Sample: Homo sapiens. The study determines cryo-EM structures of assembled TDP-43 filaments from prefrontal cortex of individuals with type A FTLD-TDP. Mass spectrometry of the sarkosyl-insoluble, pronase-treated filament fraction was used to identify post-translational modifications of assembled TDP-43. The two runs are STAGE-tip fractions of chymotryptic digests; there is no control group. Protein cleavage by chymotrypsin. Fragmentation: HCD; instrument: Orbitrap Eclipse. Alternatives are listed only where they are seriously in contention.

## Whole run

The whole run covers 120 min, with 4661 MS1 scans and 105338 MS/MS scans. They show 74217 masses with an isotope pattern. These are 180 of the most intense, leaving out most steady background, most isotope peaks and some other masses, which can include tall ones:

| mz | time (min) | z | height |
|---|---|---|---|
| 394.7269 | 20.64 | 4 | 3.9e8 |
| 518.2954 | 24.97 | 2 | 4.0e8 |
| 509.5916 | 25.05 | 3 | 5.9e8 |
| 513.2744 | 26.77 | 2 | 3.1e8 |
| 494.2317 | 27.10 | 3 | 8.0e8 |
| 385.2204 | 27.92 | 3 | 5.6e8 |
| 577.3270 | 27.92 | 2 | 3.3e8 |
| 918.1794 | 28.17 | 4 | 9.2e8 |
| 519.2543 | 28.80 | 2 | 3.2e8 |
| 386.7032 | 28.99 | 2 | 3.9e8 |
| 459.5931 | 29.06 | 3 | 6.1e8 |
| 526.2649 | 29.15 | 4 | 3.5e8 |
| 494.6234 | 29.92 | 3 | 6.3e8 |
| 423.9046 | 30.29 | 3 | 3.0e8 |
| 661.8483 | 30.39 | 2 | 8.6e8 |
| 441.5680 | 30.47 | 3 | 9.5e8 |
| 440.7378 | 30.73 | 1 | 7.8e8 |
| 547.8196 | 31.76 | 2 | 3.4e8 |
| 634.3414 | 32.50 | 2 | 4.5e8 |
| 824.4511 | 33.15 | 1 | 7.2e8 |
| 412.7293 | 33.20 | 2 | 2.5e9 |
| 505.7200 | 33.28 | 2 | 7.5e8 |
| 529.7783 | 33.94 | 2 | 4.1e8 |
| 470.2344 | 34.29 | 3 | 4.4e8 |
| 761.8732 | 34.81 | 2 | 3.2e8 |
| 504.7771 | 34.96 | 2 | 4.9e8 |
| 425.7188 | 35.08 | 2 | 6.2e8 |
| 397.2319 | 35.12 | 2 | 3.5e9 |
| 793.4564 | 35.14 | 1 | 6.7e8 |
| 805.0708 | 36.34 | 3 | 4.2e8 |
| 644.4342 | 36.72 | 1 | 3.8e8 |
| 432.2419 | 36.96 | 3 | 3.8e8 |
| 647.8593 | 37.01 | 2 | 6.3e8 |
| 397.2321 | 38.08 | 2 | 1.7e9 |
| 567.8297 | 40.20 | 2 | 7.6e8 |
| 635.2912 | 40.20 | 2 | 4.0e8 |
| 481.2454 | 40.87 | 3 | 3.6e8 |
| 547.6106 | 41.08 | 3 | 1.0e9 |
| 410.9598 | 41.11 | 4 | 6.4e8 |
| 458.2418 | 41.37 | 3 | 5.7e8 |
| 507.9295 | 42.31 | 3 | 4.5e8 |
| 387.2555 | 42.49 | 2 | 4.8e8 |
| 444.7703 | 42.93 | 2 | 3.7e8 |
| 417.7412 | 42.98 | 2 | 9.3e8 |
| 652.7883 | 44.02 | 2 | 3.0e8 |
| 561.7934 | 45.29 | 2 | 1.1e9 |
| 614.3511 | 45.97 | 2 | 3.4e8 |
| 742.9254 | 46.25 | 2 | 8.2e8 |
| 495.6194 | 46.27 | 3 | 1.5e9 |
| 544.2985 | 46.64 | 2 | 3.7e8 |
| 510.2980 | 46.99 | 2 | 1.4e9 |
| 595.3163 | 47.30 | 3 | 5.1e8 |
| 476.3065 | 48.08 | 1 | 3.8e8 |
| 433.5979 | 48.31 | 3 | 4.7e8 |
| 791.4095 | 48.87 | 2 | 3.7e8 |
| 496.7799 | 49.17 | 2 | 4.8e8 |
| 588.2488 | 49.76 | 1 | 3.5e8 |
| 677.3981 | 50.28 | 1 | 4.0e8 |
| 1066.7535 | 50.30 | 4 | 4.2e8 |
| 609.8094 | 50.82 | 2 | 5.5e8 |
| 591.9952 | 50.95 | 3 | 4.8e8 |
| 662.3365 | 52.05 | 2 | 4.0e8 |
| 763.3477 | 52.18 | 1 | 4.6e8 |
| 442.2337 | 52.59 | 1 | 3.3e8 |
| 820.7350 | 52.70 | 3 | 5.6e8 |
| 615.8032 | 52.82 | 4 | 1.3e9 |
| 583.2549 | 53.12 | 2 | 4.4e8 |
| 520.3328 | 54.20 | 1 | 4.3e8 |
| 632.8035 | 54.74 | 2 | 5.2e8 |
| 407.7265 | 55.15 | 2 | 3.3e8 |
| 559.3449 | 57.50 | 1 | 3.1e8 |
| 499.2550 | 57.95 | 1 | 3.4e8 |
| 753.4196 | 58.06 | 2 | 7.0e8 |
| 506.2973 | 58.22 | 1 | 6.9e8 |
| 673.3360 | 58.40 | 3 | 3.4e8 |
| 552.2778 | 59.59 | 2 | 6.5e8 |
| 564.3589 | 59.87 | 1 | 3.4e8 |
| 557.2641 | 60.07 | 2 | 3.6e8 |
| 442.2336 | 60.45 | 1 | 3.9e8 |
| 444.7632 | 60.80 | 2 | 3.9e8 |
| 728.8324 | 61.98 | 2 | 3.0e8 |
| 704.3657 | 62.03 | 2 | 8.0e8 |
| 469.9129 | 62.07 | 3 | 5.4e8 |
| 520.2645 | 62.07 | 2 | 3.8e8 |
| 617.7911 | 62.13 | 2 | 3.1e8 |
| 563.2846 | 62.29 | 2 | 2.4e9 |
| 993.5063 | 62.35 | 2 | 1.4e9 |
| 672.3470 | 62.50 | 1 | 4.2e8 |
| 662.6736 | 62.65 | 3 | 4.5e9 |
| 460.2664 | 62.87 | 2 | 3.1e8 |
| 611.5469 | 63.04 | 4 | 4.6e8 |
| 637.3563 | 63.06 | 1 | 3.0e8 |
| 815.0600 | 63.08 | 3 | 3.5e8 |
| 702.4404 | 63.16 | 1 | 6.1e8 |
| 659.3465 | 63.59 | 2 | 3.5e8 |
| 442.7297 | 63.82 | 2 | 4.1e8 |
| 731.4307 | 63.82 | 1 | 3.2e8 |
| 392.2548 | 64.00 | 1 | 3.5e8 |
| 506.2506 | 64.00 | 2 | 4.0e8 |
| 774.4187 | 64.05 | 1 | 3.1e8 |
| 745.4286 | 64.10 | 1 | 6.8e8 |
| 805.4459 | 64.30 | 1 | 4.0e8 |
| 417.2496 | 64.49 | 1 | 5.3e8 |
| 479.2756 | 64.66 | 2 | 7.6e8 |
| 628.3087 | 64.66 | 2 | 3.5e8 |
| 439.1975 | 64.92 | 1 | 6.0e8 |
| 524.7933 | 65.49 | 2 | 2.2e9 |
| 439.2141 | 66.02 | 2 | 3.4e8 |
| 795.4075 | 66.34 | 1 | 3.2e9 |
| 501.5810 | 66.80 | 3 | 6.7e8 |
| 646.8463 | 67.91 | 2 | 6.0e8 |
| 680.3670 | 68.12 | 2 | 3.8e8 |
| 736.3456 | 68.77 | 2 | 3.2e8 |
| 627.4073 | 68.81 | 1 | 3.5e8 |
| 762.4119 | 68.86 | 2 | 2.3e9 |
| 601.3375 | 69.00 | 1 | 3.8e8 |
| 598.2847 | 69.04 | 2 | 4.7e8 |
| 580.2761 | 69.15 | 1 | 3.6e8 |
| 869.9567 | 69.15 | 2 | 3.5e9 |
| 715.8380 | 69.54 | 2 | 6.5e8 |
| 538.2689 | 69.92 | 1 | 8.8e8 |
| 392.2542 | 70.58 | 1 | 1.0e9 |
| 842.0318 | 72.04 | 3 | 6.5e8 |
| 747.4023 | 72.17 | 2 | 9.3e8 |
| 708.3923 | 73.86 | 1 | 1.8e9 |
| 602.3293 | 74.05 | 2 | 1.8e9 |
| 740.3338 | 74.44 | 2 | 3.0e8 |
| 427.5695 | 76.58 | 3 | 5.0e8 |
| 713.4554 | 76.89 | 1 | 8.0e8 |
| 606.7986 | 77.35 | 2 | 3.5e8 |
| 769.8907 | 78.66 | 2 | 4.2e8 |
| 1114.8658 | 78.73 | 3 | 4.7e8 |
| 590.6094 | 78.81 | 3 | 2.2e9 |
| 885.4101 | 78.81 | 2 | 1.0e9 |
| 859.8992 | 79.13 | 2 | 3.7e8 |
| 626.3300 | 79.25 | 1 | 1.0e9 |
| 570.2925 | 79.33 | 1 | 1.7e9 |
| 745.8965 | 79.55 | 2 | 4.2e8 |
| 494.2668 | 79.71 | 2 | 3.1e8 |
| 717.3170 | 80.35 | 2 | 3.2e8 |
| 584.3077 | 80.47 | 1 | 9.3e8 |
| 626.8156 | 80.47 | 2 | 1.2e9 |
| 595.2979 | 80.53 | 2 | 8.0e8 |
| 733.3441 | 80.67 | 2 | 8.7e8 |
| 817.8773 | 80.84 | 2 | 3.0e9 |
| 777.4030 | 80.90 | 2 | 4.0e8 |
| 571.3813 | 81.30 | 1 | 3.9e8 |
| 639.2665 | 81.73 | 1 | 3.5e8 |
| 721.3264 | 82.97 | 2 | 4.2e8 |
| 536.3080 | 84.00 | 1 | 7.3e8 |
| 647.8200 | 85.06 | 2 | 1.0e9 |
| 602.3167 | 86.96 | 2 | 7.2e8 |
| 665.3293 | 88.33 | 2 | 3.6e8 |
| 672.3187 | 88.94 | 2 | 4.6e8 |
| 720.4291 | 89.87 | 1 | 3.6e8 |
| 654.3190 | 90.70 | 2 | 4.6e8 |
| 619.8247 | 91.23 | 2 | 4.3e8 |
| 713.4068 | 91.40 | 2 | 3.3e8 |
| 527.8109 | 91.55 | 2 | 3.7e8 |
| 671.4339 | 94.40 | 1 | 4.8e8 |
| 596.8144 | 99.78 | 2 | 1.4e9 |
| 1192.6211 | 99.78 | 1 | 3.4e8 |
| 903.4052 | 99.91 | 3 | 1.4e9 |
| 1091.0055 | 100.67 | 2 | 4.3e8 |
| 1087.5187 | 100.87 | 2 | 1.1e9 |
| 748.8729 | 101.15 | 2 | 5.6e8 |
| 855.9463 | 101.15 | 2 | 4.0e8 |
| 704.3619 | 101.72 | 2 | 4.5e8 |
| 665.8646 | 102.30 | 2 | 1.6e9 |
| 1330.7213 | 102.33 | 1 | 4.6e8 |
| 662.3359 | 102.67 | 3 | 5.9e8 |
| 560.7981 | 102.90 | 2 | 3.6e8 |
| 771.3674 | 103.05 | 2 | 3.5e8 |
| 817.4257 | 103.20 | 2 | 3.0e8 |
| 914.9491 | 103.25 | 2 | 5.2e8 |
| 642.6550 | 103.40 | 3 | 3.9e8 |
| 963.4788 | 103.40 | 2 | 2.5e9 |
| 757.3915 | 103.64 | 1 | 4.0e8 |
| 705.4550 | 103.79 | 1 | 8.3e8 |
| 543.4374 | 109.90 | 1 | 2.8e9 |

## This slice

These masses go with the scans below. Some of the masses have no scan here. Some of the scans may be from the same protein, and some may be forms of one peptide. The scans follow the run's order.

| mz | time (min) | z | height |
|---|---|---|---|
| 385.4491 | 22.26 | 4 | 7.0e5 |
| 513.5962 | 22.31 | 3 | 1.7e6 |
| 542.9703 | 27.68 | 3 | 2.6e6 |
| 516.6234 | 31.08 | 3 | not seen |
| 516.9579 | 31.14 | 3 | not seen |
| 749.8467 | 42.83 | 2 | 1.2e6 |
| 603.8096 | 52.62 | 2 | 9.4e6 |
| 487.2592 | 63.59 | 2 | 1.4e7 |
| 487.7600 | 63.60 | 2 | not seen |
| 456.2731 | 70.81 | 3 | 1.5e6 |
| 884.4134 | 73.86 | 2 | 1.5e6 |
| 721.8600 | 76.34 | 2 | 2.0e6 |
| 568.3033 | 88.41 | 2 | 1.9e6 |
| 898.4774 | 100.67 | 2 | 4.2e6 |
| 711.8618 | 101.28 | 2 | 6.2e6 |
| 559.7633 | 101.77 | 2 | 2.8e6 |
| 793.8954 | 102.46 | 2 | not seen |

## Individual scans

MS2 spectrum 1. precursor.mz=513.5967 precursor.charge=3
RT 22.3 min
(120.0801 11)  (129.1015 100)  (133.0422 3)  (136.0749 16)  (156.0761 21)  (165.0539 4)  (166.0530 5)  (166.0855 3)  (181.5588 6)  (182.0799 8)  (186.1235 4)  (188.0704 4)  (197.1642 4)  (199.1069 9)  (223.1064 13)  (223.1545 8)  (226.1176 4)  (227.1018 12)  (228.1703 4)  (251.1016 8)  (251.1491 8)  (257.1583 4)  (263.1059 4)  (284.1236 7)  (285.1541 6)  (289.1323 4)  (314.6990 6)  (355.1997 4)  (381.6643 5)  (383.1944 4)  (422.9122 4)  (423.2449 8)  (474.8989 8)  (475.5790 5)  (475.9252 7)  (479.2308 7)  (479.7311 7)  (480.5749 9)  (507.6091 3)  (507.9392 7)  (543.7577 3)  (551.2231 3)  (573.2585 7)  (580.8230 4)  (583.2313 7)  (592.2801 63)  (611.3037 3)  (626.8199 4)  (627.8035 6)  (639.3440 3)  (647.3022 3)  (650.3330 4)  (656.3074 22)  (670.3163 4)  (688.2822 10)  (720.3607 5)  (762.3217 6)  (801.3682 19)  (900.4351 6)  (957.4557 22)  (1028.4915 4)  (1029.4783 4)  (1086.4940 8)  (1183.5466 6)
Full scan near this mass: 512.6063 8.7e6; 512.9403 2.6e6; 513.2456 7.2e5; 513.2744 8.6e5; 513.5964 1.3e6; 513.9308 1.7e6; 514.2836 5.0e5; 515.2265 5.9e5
Labelled peaks:
156.0761: y1+ +H
573.2585: y4+ +RC[+57.0215]T
688.2822: y5+ +D
801.3682: y6+ +I
900.4351: y7+ +V
957.4557: y8+ +G
479.2308: y8++
1086.4940: y9+ +E
543.7577: y9++
1183.5466: y10+ +P
592.2801: y10++
627.8035: y11++ +A
656.3074: y12++ +G
720.3607: y13++ +K
480.5749: y13+++
228.1703: b2+ +VK
639.3440: b7+
647.3022: y12-H2O++
226.1176: int. GAP
257.1583: int. KGA
284.1236: int. PEG
383.1944: int. PEGV
611.3037: int. PEGVID
133.0422: imm C(cam)
479.7311: y8++ isotope
Likeliest peptide: VKGAPEGVIDRC[+57.0215]TH
Probability correct: 99%
Source protein: Sarcoplasmic/endoplasmic reticulum calcium ATPase 2 (ATP2A2, P16615)

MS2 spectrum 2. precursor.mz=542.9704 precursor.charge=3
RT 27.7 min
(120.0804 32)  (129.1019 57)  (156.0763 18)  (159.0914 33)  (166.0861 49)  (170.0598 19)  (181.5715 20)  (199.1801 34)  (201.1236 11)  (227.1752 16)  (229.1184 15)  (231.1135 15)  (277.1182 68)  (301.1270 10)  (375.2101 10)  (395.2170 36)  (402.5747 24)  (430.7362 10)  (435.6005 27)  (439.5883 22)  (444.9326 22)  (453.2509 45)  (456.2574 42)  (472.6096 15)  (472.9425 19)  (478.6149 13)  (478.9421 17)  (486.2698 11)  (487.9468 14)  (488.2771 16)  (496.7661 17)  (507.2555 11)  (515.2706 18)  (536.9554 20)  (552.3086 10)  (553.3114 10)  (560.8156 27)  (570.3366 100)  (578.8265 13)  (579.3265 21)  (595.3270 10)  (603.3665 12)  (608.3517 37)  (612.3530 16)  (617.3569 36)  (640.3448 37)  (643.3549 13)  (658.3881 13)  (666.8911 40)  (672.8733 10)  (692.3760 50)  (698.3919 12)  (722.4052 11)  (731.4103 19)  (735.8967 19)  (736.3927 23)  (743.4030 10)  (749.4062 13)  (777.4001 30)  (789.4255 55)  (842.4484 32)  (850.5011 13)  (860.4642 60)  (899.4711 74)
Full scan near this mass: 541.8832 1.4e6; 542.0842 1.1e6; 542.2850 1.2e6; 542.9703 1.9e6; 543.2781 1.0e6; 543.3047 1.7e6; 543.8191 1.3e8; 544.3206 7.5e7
Labelled peaks:
166.0861: y1+ +F
722.4052: y6+
850.5011: y7+ +K
456.2574: b4+
553.3114: b5+ +P
640.3448: b6+ +S
777.4001: b7+ +H
453.2509: b8++ +K
496.7661: b9++ +S
560.8156: b10++ +K
617.3569: b11++ +I
666.8911: b12++ +V
731.4103: b13++ +E
277.1182: y2-H2O+
552.3086: b10-NH3++
608.3517: b11-H2O++
749.4062: a7+
120.0804: imm F
Likeliest peptide: ARVEPSHKSKIVEF
Probability correct: 99%
Source protein: Sarcoplasmic/endoplasmic reticulum calcium ATPase 2 (ATP2A2, P16615)

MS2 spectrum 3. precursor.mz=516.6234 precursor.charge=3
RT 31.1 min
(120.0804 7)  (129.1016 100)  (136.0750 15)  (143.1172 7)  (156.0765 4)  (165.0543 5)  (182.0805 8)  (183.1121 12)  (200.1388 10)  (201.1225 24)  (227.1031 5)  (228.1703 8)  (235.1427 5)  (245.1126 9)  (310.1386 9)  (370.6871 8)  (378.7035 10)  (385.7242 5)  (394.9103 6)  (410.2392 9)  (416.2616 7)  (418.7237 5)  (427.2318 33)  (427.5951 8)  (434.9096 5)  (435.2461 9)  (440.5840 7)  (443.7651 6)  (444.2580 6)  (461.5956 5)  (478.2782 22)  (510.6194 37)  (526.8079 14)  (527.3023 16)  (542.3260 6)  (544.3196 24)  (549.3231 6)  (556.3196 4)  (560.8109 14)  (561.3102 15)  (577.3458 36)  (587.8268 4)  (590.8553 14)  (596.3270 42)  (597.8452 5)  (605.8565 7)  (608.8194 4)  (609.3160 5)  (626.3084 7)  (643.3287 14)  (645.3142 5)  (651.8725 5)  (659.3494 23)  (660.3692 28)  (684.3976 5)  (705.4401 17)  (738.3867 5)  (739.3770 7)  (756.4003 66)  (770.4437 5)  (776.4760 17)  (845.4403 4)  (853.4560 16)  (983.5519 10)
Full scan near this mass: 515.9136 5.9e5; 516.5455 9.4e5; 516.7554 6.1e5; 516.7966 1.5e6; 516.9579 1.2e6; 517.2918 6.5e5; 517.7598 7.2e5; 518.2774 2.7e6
Labelled peaks:
478.2782: y4+
577.3458: y5+ +V
705.4401: y6+ +K
776.4760: y7+ +A
560.8109: y10++ +SEQ
596.3270: y11++ +A
660.3692: y12++ +K
440.5840: y12+++
444.2580: y8-NH3++
410.2392: b4-H2O+
626.3084: b6-H2O+
201.1225: a2+
510.6194: precursor-H2O+++
120.0804: imm F
561.3102: y10++ isotope
Likeliest peptide: EVKASEQAKVVRGF
Probability correct: 99%
Source protein: SH3 domain-binding protein 4 (SH3BP4, Q9P0V3)

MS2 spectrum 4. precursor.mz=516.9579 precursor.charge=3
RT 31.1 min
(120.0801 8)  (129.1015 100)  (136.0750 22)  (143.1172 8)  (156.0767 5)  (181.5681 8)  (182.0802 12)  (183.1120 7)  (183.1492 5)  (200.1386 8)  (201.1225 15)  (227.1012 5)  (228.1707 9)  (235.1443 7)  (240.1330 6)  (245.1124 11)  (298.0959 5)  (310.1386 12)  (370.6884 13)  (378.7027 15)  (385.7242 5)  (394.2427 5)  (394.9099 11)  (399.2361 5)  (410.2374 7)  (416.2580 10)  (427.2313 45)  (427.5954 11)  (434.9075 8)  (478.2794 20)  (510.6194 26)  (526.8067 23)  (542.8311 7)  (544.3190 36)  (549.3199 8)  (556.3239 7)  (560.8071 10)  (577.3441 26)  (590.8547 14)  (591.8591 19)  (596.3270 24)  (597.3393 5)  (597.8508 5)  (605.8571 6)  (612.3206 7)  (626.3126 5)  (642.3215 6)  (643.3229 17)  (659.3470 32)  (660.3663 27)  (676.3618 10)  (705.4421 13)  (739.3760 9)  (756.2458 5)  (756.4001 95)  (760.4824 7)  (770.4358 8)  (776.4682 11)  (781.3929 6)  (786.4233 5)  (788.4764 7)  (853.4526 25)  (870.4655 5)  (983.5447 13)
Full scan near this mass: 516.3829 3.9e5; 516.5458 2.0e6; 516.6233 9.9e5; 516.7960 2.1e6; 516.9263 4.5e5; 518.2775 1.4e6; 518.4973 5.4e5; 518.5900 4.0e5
Labelled peaks:
478.2794: y4+
577.3441: y5+ +V
705.4421: y6+ +K
776.4682: y7+ +A
560.8071: y10++ +SEQ
596.3270: y11++ +A
660.3663: y12++ +K
410.2374: b4-H2O+
626.3126: b6-H2O+
201.1225: a2+
510.6194: precursor-H2O+++
120.0801: imm F
Likeliest peptide: EVKASEQAKVVRGF isolated at M+1
Probability correct: 99%
Source protein: SH3 domain-binding protein 4 (SH3BP4, Q9P0V3)

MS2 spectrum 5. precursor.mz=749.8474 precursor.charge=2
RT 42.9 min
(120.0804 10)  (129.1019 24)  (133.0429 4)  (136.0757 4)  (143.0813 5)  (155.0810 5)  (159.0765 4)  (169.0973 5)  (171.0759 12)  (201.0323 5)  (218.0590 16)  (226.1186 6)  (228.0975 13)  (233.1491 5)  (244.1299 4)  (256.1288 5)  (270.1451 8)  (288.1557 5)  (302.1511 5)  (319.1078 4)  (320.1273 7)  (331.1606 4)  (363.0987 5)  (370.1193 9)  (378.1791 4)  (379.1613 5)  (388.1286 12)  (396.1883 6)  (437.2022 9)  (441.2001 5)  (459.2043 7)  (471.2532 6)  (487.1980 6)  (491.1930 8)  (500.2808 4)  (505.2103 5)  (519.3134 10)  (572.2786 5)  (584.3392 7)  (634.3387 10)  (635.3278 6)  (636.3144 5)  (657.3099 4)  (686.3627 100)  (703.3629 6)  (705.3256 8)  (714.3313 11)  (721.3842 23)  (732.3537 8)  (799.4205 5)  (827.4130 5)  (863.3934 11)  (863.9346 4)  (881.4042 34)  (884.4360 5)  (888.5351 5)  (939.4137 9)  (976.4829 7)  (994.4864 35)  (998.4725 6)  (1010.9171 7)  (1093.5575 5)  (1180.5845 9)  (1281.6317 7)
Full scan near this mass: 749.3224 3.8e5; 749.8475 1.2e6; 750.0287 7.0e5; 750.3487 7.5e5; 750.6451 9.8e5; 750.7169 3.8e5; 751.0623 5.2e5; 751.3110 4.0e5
Labelled peaks:
233.1491: y2+ +TL
519.3134: y5+ +KTG
634.3387: y6+ +D
881.4042: y8+ +C[+57.0215]S
441.2001: y8++
994.4864: y9+ +I
1093.5575: y10+ +V
1180.5845: y11+ +S
1281.6317: y12+ +T
218.0590: b2+ +GC[+57.0215]
319.1078: b3+ +T
505.2103: b5+ +SV
703.3629: y7-H2O+
863.3934: y8-H2O+
976.4829: y9-H2O+
388.1286: b4-H2O+
487.1980: b5-H2O+
270.1451: int. TSV-H2O
288.1557: int. TSV
331.1606: int. SDK
363.0987: int. C[+57.0215]SD
491.1930: int. C[+57.0215]SDK
133.0429: imm C(cam)
Likeliest peptide: GC[+57.0215]TSVIC[+57.0215]SDKTGTL
Probability correct: 99%
Source protein: Sarcoplasmic/endoplasmic reticulum calcium ATPase 2 (ATP2A2, P16615) (or a close relative)

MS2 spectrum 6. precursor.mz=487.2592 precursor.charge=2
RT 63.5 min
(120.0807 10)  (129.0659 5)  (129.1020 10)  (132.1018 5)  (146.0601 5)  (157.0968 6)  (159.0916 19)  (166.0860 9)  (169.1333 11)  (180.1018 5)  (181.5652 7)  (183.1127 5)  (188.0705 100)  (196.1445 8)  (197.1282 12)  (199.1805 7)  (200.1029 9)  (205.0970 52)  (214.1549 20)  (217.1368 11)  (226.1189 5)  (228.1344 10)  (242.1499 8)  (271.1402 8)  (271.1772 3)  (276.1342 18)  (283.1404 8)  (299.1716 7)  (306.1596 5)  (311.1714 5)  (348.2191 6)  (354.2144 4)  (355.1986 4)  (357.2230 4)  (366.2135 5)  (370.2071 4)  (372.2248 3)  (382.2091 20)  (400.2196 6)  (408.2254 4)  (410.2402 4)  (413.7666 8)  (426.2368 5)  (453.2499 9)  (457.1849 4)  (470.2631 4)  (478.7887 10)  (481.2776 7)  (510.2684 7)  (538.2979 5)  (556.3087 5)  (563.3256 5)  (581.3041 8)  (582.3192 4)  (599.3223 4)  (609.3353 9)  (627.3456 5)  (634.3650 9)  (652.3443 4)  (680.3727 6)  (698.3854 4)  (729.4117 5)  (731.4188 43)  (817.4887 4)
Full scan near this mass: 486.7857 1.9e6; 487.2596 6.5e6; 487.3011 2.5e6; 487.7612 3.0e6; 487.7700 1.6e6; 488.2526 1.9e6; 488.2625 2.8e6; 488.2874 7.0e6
Labelled peaks:
205.0970: y1+ +W
276.1342: y2+ +A
157.0968: b2+ +VG
228.1344: b3+ +A
299.1716: b4+ +A
400.2196: b5+ +T
556.3087: b7+ +VG
627.3456: b8+ +A
698.3854: b9+ +A
382.2091: b5-H2O+
481.2776: b6-H2O+
538.2979: b7-H2O+
609.3353: b8-H2O+
680.3727: b9-H2O+
129.1020: a2+
271.1772: a4+
372.2248: a5+
200.1029: int. GAA
271.1402: int. GAAA
159.0916: imm W
Likeliest peptide: VGAATVGAAAW
Probability correct: 99%
Source protein: Sarcoplasmic/endoplasmic reticulum calcium ATPase 2 (ATP2A2, P16615) (or a close relative)

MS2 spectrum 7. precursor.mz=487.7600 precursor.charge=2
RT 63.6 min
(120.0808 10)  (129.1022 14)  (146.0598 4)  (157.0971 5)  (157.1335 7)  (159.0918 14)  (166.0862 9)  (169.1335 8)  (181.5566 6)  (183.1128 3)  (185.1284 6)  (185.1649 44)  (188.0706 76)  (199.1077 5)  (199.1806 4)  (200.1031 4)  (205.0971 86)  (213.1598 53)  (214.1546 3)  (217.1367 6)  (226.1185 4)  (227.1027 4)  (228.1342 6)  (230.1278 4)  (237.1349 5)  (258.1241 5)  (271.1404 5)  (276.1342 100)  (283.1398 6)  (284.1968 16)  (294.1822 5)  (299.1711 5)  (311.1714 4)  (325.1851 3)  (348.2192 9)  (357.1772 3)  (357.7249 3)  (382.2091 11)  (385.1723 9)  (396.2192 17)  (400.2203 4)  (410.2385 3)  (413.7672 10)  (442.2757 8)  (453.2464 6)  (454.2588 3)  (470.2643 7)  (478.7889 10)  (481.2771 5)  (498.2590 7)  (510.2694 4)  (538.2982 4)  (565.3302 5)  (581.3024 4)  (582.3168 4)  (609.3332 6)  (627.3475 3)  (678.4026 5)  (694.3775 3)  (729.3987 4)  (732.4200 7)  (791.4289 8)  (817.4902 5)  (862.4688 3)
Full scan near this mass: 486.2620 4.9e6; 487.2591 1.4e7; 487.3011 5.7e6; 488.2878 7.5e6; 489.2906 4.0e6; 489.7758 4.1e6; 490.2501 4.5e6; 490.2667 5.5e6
Labelled peaks:
205.0971: y1+ +W
276.1342: y2+ +A
157.0971: b2+ +VG
228.1342: b3+ +A
299.1711: b4+ +A
400.2203: b5+ +T
627.3475: b8+ +VGA
258.1241: y2-H2O+
382.2091: b5-H2O+
481.2771: b6-H2O+
538.2982: b7-H2O+
609.3332: b8-H2O+
129.1022: a2+
200.1031: int. GAA
271.1404: int. GAAA
159.0918: imm W
Likeliest peptide: VGAATVGAAAW isolated at M+1
Probability correct: 99%
Source protein: Sarcoplasmic/endoplasmic reticulum calcium ATPase 2 (ATP2A2, P16615) (or a close relative)

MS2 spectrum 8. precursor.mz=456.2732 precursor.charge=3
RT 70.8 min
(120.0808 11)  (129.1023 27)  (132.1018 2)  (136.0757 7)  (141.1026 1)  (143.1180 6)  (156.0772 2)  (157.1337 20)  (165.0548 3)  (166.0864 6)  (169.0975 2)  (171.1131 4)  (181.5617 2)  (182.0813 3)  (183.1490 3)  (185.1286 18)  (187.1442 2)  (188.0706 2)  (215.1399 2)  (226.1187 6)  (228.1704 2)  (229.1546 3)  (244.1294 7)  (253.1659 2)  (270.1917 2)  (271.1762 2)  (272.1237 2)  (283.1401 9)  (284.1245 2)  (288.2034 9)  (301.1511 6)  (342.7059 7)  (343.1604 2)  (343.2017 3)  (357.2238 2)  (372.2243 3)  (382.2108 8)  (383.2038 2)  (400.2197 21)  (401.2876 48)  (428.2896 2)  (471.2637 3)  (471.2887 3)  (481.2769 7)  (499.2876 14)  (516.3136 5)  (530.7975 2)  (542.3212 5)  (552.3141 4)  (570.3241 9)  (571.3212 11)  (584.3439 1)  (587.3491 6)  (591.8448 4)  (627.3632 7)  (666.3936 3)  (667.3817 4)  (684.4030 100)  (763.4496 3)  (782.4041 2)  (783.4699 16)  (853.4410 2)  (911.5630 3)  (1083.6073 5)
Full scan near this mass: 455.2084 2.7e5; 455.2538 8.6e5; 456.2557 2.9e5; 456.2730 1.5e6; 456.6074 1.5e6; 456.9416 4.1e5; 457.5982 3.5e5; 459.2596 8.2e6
Labelled peaks:
132.1018: y1+ +L
288.2034: y2+ +R
401.2876: y3+ +I
516.3136: y4+ +D
587.3491: y5+ +A
684.4030: y6+ +P
342.7059: y6++
783.4699: y7+ +V
911.5630: y8+ +K
1083.6073: y10+ +GD
591.8448: y11++ +V
627.3632: y12++ +A
185.1286: b2+ +IA
584.3439: b6+
270.1917: y2-H2O+
271.1762: y2-NH3+
499.2876: y4-NH3+
570.3241: y5-NH3+
667.3817: y6-NH3+
157.1337: a2+
141.1026: int. PA-CO
143.1180: int. AV-CO
169.0975: int. PA
171.1131: int. AV
228.1704: int. KV
244.1294: int. DK
272.1237: int. VGD
284.1245: int. PAD
301.1511: int. GDK
343.1604: int. AVGD
400.2197: int. VGDK
Likeliest peptide: IAVGDKVPADIRL
Probability correct: 99%
Source protein: Sarcoplasmic/endoplasmic reticulum calcium ATPase 2 (ATP2A2, P16615)

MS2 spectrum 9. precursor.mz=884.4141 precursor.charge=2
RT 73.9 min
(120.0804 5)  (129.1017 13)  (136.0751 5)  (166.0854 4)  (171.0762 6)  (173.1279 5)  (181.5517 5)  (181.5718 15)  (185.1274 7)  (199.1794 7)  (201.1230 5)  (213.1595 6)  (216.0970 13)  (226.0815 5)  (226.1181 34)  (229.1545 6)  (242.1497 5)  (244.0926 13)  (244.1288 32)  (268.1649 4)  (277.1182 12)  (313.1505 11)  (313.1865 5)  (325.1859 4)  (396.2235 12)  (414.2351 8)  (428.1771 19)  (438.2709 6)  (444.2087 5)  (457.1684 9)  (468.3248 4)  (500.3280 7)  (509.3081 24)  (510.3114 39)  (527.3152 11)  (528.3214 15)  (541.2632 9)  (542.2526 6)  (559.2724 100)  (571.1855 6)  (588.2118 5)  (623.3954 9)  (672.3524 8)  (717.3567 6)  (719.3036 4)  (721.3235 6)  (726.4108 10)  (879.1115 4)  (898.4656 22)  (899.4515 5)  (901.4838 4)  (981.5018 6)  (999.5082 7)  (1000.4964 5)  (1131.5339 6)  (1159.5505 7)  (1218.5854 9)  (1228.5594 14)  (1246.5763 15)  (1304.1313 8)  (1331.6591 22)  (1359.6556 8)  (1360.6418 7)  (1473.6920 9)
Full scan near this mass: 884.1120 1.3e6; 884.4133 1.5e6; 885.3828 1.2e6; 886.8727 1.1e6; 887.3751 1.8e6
Labelled peaks:
166.0854: y1+ +F
726.4108: b6+
898.4656: b8+ +GD
999.5082: b9+ +T
1159.5505: b10+ +C[+57.0215]
1246.5763: b11+ +S
1359.6556: b12+ +L
1473.6920: b13+ +N
277.1182: y2-H2O+
981.5018: b9-H2O+
1228.5594: b11-H2O+
199.1794: a2+
1331.6591: a12+
120.0804: imm F
Likeliest peptide: ILDRVEGDTC[+57.0215]SLNEF
Probability correct: 99%
Source protein: Sarcoplasmic/endoplasmic reticulum calcium ATPase 2 (ATP2A2, P16615)

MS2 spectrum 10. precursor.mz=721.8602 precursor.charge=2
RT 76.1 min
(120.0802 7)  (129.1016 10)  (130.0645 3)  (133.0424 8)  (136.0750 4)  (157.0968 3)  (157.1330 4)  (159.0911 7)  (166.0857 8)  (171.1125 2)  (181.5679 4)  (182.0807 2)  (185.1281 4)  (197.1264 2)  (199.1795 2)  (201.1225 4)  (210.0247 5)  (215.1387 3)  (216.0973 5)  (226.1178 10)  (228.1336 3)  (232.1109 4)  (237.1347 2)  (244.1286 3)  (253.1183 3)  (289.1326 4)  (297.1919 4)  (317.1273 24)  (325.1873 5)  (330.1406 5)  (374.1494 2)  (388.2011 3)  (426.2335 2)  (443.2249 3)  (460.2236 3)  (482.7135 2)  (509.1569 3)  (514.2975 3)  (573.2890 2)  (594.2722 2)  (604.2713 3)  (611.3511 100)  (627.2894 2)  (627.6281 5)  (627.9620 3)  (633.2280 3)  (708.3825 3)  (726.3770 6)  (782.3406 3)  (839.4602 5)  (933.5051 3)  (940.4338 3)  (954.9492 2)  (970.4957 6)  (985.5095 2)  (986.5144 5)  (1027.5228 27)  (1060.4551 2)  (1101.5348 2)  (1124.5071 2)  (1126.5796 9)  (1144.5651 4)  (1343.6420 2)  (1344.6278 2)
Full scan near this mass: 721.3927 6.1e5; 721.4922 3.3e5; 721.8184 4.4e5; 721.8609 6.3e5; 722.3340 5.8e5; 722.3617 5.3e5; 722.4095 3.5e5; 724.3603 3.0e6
Labelled peaks:
514.2975: y4+
611.3511: y5+ +P
726.3770: y6+ +D
839.4602: y7+ +L
970.4957: y8+ +M
1027.5228: y9+ +G
1343.6420: y12+ +GC[+57.0215]V
157.0968: b2+ +VG
317.1273: b3+ +C[+57.0215]
129.1016: a2+
289.1326: a3+
374.1494: int. GC[+57.0215]VG
133.0424: imm C(cam)
Likeliest peptide: VGC[+57.0215]VGMLDPPRIE
Probability correct: 99%
Source protein: Sarcoplasmic/endoplasmic reticulum calcium ATPase 2 (ATP2A2, P16615)

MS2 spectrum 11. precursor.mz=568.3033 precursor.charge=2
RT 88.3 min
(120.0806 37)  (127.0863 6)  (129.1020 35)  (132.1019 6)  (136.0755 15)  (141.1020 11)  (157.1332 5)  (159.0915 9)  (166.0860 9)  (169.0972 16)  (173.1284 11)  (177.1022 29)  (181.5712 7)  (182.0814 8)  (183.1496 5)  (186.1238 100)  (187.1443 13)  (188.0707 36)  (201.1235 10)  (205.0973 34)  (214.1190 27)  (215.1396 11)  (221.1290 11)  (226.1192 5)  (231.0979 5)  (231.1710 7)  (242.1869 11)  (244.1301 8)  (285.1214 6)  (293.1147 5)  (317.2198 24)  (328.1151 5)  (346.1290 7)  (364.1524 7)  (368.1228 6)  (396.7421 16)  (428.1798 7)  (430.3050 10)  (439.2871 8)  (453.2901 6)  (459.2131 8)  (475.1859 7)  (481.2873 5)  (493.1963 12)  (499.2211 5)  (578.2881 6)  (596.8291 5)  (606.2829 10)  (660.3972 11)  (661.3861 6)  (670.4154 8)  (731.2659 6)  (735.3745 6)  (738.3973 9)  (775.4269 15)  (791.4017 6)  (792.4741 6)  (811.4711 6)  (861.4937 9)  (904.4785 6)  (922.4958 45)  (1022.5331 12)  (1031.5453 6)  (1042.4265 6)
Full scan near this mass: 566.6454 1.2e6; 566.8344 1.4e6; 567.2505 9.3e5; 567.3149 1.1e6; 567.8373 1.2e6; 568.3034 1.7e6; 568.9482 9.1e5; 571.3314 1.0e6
Labelled peaks:
132.1019: y1+ +L
317.2198: y3+ +KG
430.3050: y4+ +L
660.3972: y6+ +TE
775.4269: y7+ +D
922.4958: y8+ +F
214.1190: b2+ +NV
904.4785: y8-H2O+
186.1238: a2+
328.1151: int. DTE-H2O
346.1290: int. DTE
364.1524: int. FDT
459.2131: int. DTEL
493.1963: int. FDTE
120.0806: imm F
Likeliest peptide: NVFDTELKGL
Probability correct: 99%
Source protein: Sarcoplasmic/endoplasmic reticulum calcium ATPase 2 (ATP2A2, P16615)

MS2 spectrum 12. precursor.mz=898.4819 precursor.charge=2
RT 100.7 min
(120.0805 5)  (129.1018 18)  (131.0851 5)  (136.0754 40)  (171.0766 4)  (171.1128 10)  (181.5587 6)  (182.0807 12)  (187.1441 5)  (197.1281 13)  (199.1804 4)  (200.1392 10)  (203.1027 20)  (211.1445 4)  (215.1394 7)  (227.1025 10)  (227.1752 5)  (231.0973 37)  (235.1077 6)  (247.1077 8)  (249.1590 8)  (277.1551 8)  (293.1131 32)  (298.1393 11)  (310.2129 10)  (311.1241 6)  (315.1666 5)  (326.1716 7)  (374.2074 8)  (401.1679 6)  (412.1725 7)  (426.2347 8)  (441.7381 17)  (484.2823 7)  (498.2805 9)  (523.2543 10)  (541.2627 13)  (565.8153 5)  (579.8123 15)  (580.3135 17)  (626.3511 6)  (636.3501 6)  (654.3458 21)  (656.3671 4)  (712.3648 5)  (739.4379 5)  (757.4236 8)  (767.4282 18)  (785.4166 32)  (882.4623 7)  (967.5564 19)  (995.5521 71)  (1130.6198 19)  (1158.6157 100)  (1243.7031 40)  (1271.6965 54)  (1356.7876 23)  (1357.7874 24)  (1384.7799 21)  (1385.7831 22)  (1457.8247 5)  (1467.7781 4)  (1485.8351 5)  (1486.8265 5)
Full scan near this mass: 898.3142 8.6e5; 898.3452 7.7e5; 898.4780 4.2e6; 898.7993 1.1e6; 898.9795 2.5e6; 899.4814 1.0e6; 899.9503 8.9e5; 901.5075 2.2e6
Labelled peaks:
182.0807: y1+ +Y
311.1241: y2+ +E
412.1725: y3+ +T
171.1128: b2+ +AV
656.3671: b6+
785.4166: b7+ +E
882.4623: b8+ +P
441.7381: b8++
995.5521: b9+ +I
498.2805: b9++
1158.6157: b10+ +Y
579.8123: b10++
1271.6965: b11+ +I
636.3501: b11++
1384.7799: b12+ +I
1485.8351: b13+ +T
293.1131: y2-H2O+
757.4236: a7+
967.5564: a9+
1130.6198: a10+
1243.7031: a11+
1356.7876: a12+
187.1441: int. IT-CO
197.1281: int. IT-H2O
199.1804: int. II-CO
203.1027: int. TE-CO
211.1445: int. PI
215.1394: int. IT
227.1025: int. EP
227.1752: int. II
231.0973: int. TE
249.1590: int. IY-CO
277.1551: int. IY
374.2074: int. PIY
136.0754: imm Y
580.3135: b10++ isotope
1357.7874: a12+ isotope
1385.7831: b12+ isotope
1486.8265: b13+ isotope
Likeliest peptide: AVVTREEPIYIITEY
Probability correct: 99%
Source protein: Tyrosine-protein kinase Lyn (LYN, P07948)

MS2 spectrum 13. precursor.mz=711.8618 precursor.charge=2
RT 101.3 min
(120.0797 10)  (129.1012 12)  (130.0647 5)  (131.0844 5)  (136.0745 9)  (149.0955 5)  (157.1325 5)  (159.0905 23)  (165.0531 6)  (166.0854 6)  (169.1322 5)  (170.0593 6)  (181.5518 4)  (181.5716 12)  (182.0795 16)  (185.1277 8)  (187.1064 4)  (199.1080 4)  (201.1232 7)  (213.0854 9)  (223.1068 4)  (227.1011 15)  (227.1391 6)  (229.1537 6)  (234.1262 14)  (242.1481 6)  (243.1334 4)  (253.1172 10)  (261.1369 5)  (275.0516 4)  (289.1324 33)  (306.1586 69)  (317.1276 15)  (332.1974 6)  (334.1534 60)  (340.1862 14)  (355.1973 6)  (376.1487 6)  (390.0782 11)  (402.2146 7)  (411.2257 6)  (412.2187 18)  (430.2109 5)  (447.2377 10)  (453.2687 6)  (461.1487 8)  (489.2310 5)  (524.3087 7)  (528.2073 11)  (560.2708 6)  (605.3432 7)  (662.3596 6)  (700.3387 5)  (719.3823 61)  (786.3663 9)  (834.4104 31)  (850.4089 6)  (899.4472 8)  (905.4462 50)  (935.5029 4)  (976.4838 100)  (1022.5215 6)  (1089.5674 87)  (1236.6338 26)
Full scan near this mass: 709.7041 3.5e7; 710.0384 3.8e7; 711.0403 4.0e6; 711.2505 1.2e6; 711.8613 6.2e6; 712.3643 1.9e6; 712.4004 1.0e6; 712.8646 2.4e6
Labelled peaks:
166.0854: y1+ +F
253.1172: y2+ +S
605.3432: y5+ +PRV
662.3596: y6+ +G
719.3823: y7+ +G
834.4104: y8+ +D
905.4462: y9+ +A
976.4838: y10+ +A
1089.5674: y11+ +I
1236.6338: y12+ +F
334.1534: b2+ +WF
447.2377: b3+ +I
306.1586: a2+
157.1325: int. IA-CO
185.1277: int. IA
187.1064: int. VS
332.1974: int. FIA
120.0797: imm F
159.0905: imm W
Likeliest peptide: WFIAADGGPRVSF
Probability correct: 99%
Source protein: Sarcoplasmic/endoplasmic reticulum calcium ATPase 2 (ATP2A2, P16615)

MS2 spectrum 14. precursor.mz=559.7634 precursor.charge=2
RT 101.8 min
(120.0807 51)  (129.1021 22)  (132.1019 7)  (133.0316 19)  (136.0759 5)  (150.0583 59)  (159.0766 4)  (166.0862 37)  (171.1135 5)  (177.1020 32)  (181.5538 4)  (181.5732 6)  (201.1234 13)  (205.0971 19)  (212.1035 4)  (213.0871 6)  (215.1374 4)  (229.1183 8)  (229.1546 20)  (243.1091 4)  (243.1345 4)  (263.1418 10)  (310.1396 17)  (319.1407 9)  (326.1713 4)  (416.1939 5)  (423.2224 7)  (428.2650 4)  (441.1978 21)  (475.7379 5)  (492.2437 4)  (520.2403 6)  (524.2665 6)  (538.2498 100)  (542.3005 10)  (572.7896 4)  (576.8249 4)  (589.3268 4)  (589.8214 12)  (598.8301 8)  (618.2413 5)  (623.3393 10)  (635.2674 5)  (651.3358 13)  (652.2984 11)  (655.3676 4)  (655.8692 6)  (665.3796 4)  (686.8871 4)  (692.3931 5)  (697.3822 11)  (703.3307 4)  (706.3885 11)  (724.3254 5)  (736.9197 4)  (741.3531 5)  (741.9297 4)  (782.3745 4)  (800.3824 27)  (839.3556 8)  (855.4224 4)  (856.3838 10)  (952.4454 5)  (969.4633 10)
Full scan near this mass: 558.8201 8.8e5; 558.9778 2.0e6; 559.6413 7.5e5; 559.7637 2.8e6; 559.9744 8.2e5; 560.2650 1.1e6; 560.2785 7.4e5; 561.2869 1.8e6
Labelled peaks:
150.0583: y1+ +M
263.1418: y2+ +I
703.3307: y6+
800.3824: y7+ +P
205.0971: b2+ +GF
319.1407: b3+ +N
416.1939: b4+ +P
741.3531: b7+ +PDL
856.3838: b8+ +D
969.4633: b9+ +I
782.3745: y7-H2O+
724.3254: b7-NH3+
839.3556: b8-NH3+
952.4454: b9-NH3+
177.1020: a2+
310.1396: int. PPD
326.1713: int. PDL
423.2224: int. PPDL
441.1978: int. PDLD
538.2498: int. PPDLD
651.3358: int. PPDLDI
120.0807: imm F
Likeliest peptide: GFNPPDLDIM
Probability correct: 99%
Source protein: Sarcoplasmic/endoplasmic reticulum calcium ATPase 2 (ATP2A2, P16615) (or a close relative)

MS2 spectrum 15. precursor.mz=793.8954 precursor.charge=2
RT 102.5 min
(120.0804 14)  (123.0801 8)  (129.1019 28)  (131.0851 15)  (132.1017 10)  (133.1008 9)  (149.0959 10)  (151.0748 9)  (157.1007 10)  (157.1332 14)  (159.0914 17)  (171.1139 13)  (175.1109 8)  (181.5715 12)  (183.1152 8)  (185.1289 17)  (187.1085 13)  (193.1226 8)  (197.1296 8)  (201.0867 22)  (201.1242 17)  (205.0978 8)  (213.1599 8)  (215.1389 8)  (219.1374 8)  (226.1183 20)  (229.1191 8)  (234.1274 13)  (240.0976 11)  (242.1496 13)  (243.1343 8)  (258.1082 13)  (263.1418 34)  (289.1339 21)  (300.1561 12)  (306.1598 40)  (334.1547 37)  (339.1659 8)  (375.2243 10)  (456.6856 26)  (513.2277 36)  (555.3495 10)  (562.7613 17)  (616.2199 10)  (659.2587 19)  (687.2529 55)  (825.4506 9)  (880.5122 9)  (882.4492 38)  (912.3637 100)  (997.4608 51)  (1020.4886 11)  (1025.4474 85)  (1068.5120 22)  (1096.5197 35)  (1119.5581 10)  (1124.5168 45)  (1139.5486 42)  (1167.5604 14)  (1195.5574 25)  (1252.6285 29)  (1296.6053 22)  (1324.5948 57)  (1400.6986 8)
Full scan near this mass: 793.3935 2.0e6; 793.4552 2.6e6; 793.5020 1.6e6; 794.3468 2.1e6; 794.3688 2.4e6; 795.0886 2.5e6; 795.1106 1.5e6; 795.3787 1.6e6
Labelled peaks:
882.4492: y8+
997.4608: y9+ +D
1068.5120: y10+ +A
1139.5486: y11+ +A
1252.6285: y12+ +I
334.1547: b2+ +WF
306.1598: a2+
258.1082: int. AAD
120.0804: imm F
159.0914: imm W
Likeliest peptide: WFIAADGGPRVSFY isolated at M+1
Probability correct: 90%
Source protein: Sarcoplasmic/endoplasmic reticulum calcium ATPase 2 (ATP2A2, P16615)

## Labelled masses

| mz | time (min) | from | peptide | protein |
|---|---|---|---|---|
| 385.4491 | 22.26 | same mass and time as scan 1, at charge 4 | VKGAPEGVIDRC[+57.0215]TH | ATP2A2 |
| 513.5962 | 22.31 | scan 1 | VKGAPEGVIDRC[+57.0215]TH | ATP2A2 |
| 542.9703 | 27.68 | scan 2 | ARVEPSHKSKIVEF | ATP2A2 |
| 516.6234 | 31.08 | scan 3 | EVKASEQAKVVRGF | SH3BP4 |
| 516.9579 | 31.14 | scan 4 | EVKASEQAKVVRGF isolated at M+1 | SH3BP4 |
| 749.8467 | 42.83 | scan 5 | GC[+57.0215]TSVIC[+57.0215]SDKTGTL | ATP2A2 (or a close relative) |
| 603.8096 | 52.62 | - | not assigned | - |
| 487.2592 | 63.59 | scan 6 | VGAATVGAAAW | ATP2A2 (or a close relative) |
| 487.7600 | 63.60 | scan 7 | VGAATVGAAAW isolated at M+1 | ATP2A2 (or a close relative) |
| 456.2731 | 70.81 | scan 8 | IAVGDKVPADIRL | ATP2A2 |
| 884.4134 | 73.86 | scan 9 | ILDRVEGDTC[+57.0215]SLNEF | ATP2A2 |
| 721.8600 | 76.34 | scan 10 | VGC[+57.0215]VGMLDPPRIE | ATP2A2 |
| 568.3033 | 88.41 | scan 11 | NVFDTELKGL | ATP2A2 |
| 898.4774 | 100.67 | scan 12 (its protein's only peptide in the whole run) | AVVTREEPIYIITEY | LYN (rests on one peptide) |
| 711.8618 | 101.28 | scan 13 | WFIAADGGPRVSF | ATP2A2 |
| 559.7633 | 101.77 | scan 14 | GFNPPDLDIM | ATP2A2 (or a close relative) |
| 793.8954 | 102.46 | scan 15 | WFIAADGGPRVSFY isolated at M+1 | ATP2A2 |

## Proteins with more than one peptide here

- Scans 1, 2, 5, 6, 7, 8, 9, 10, 11, 13, 14 and 15: 11 peptides of Sarcoplasmic/endoplasmic reticulum calcium ATPase 2 (ATP2A2, P16615). These scans cover residues 153-165, 343-356, 368-382, 453-462, 513-526, 593-605, 676-689, 807-816 and 843-867 of its 1042 residues. 3 of the peptides could also come from a close relative.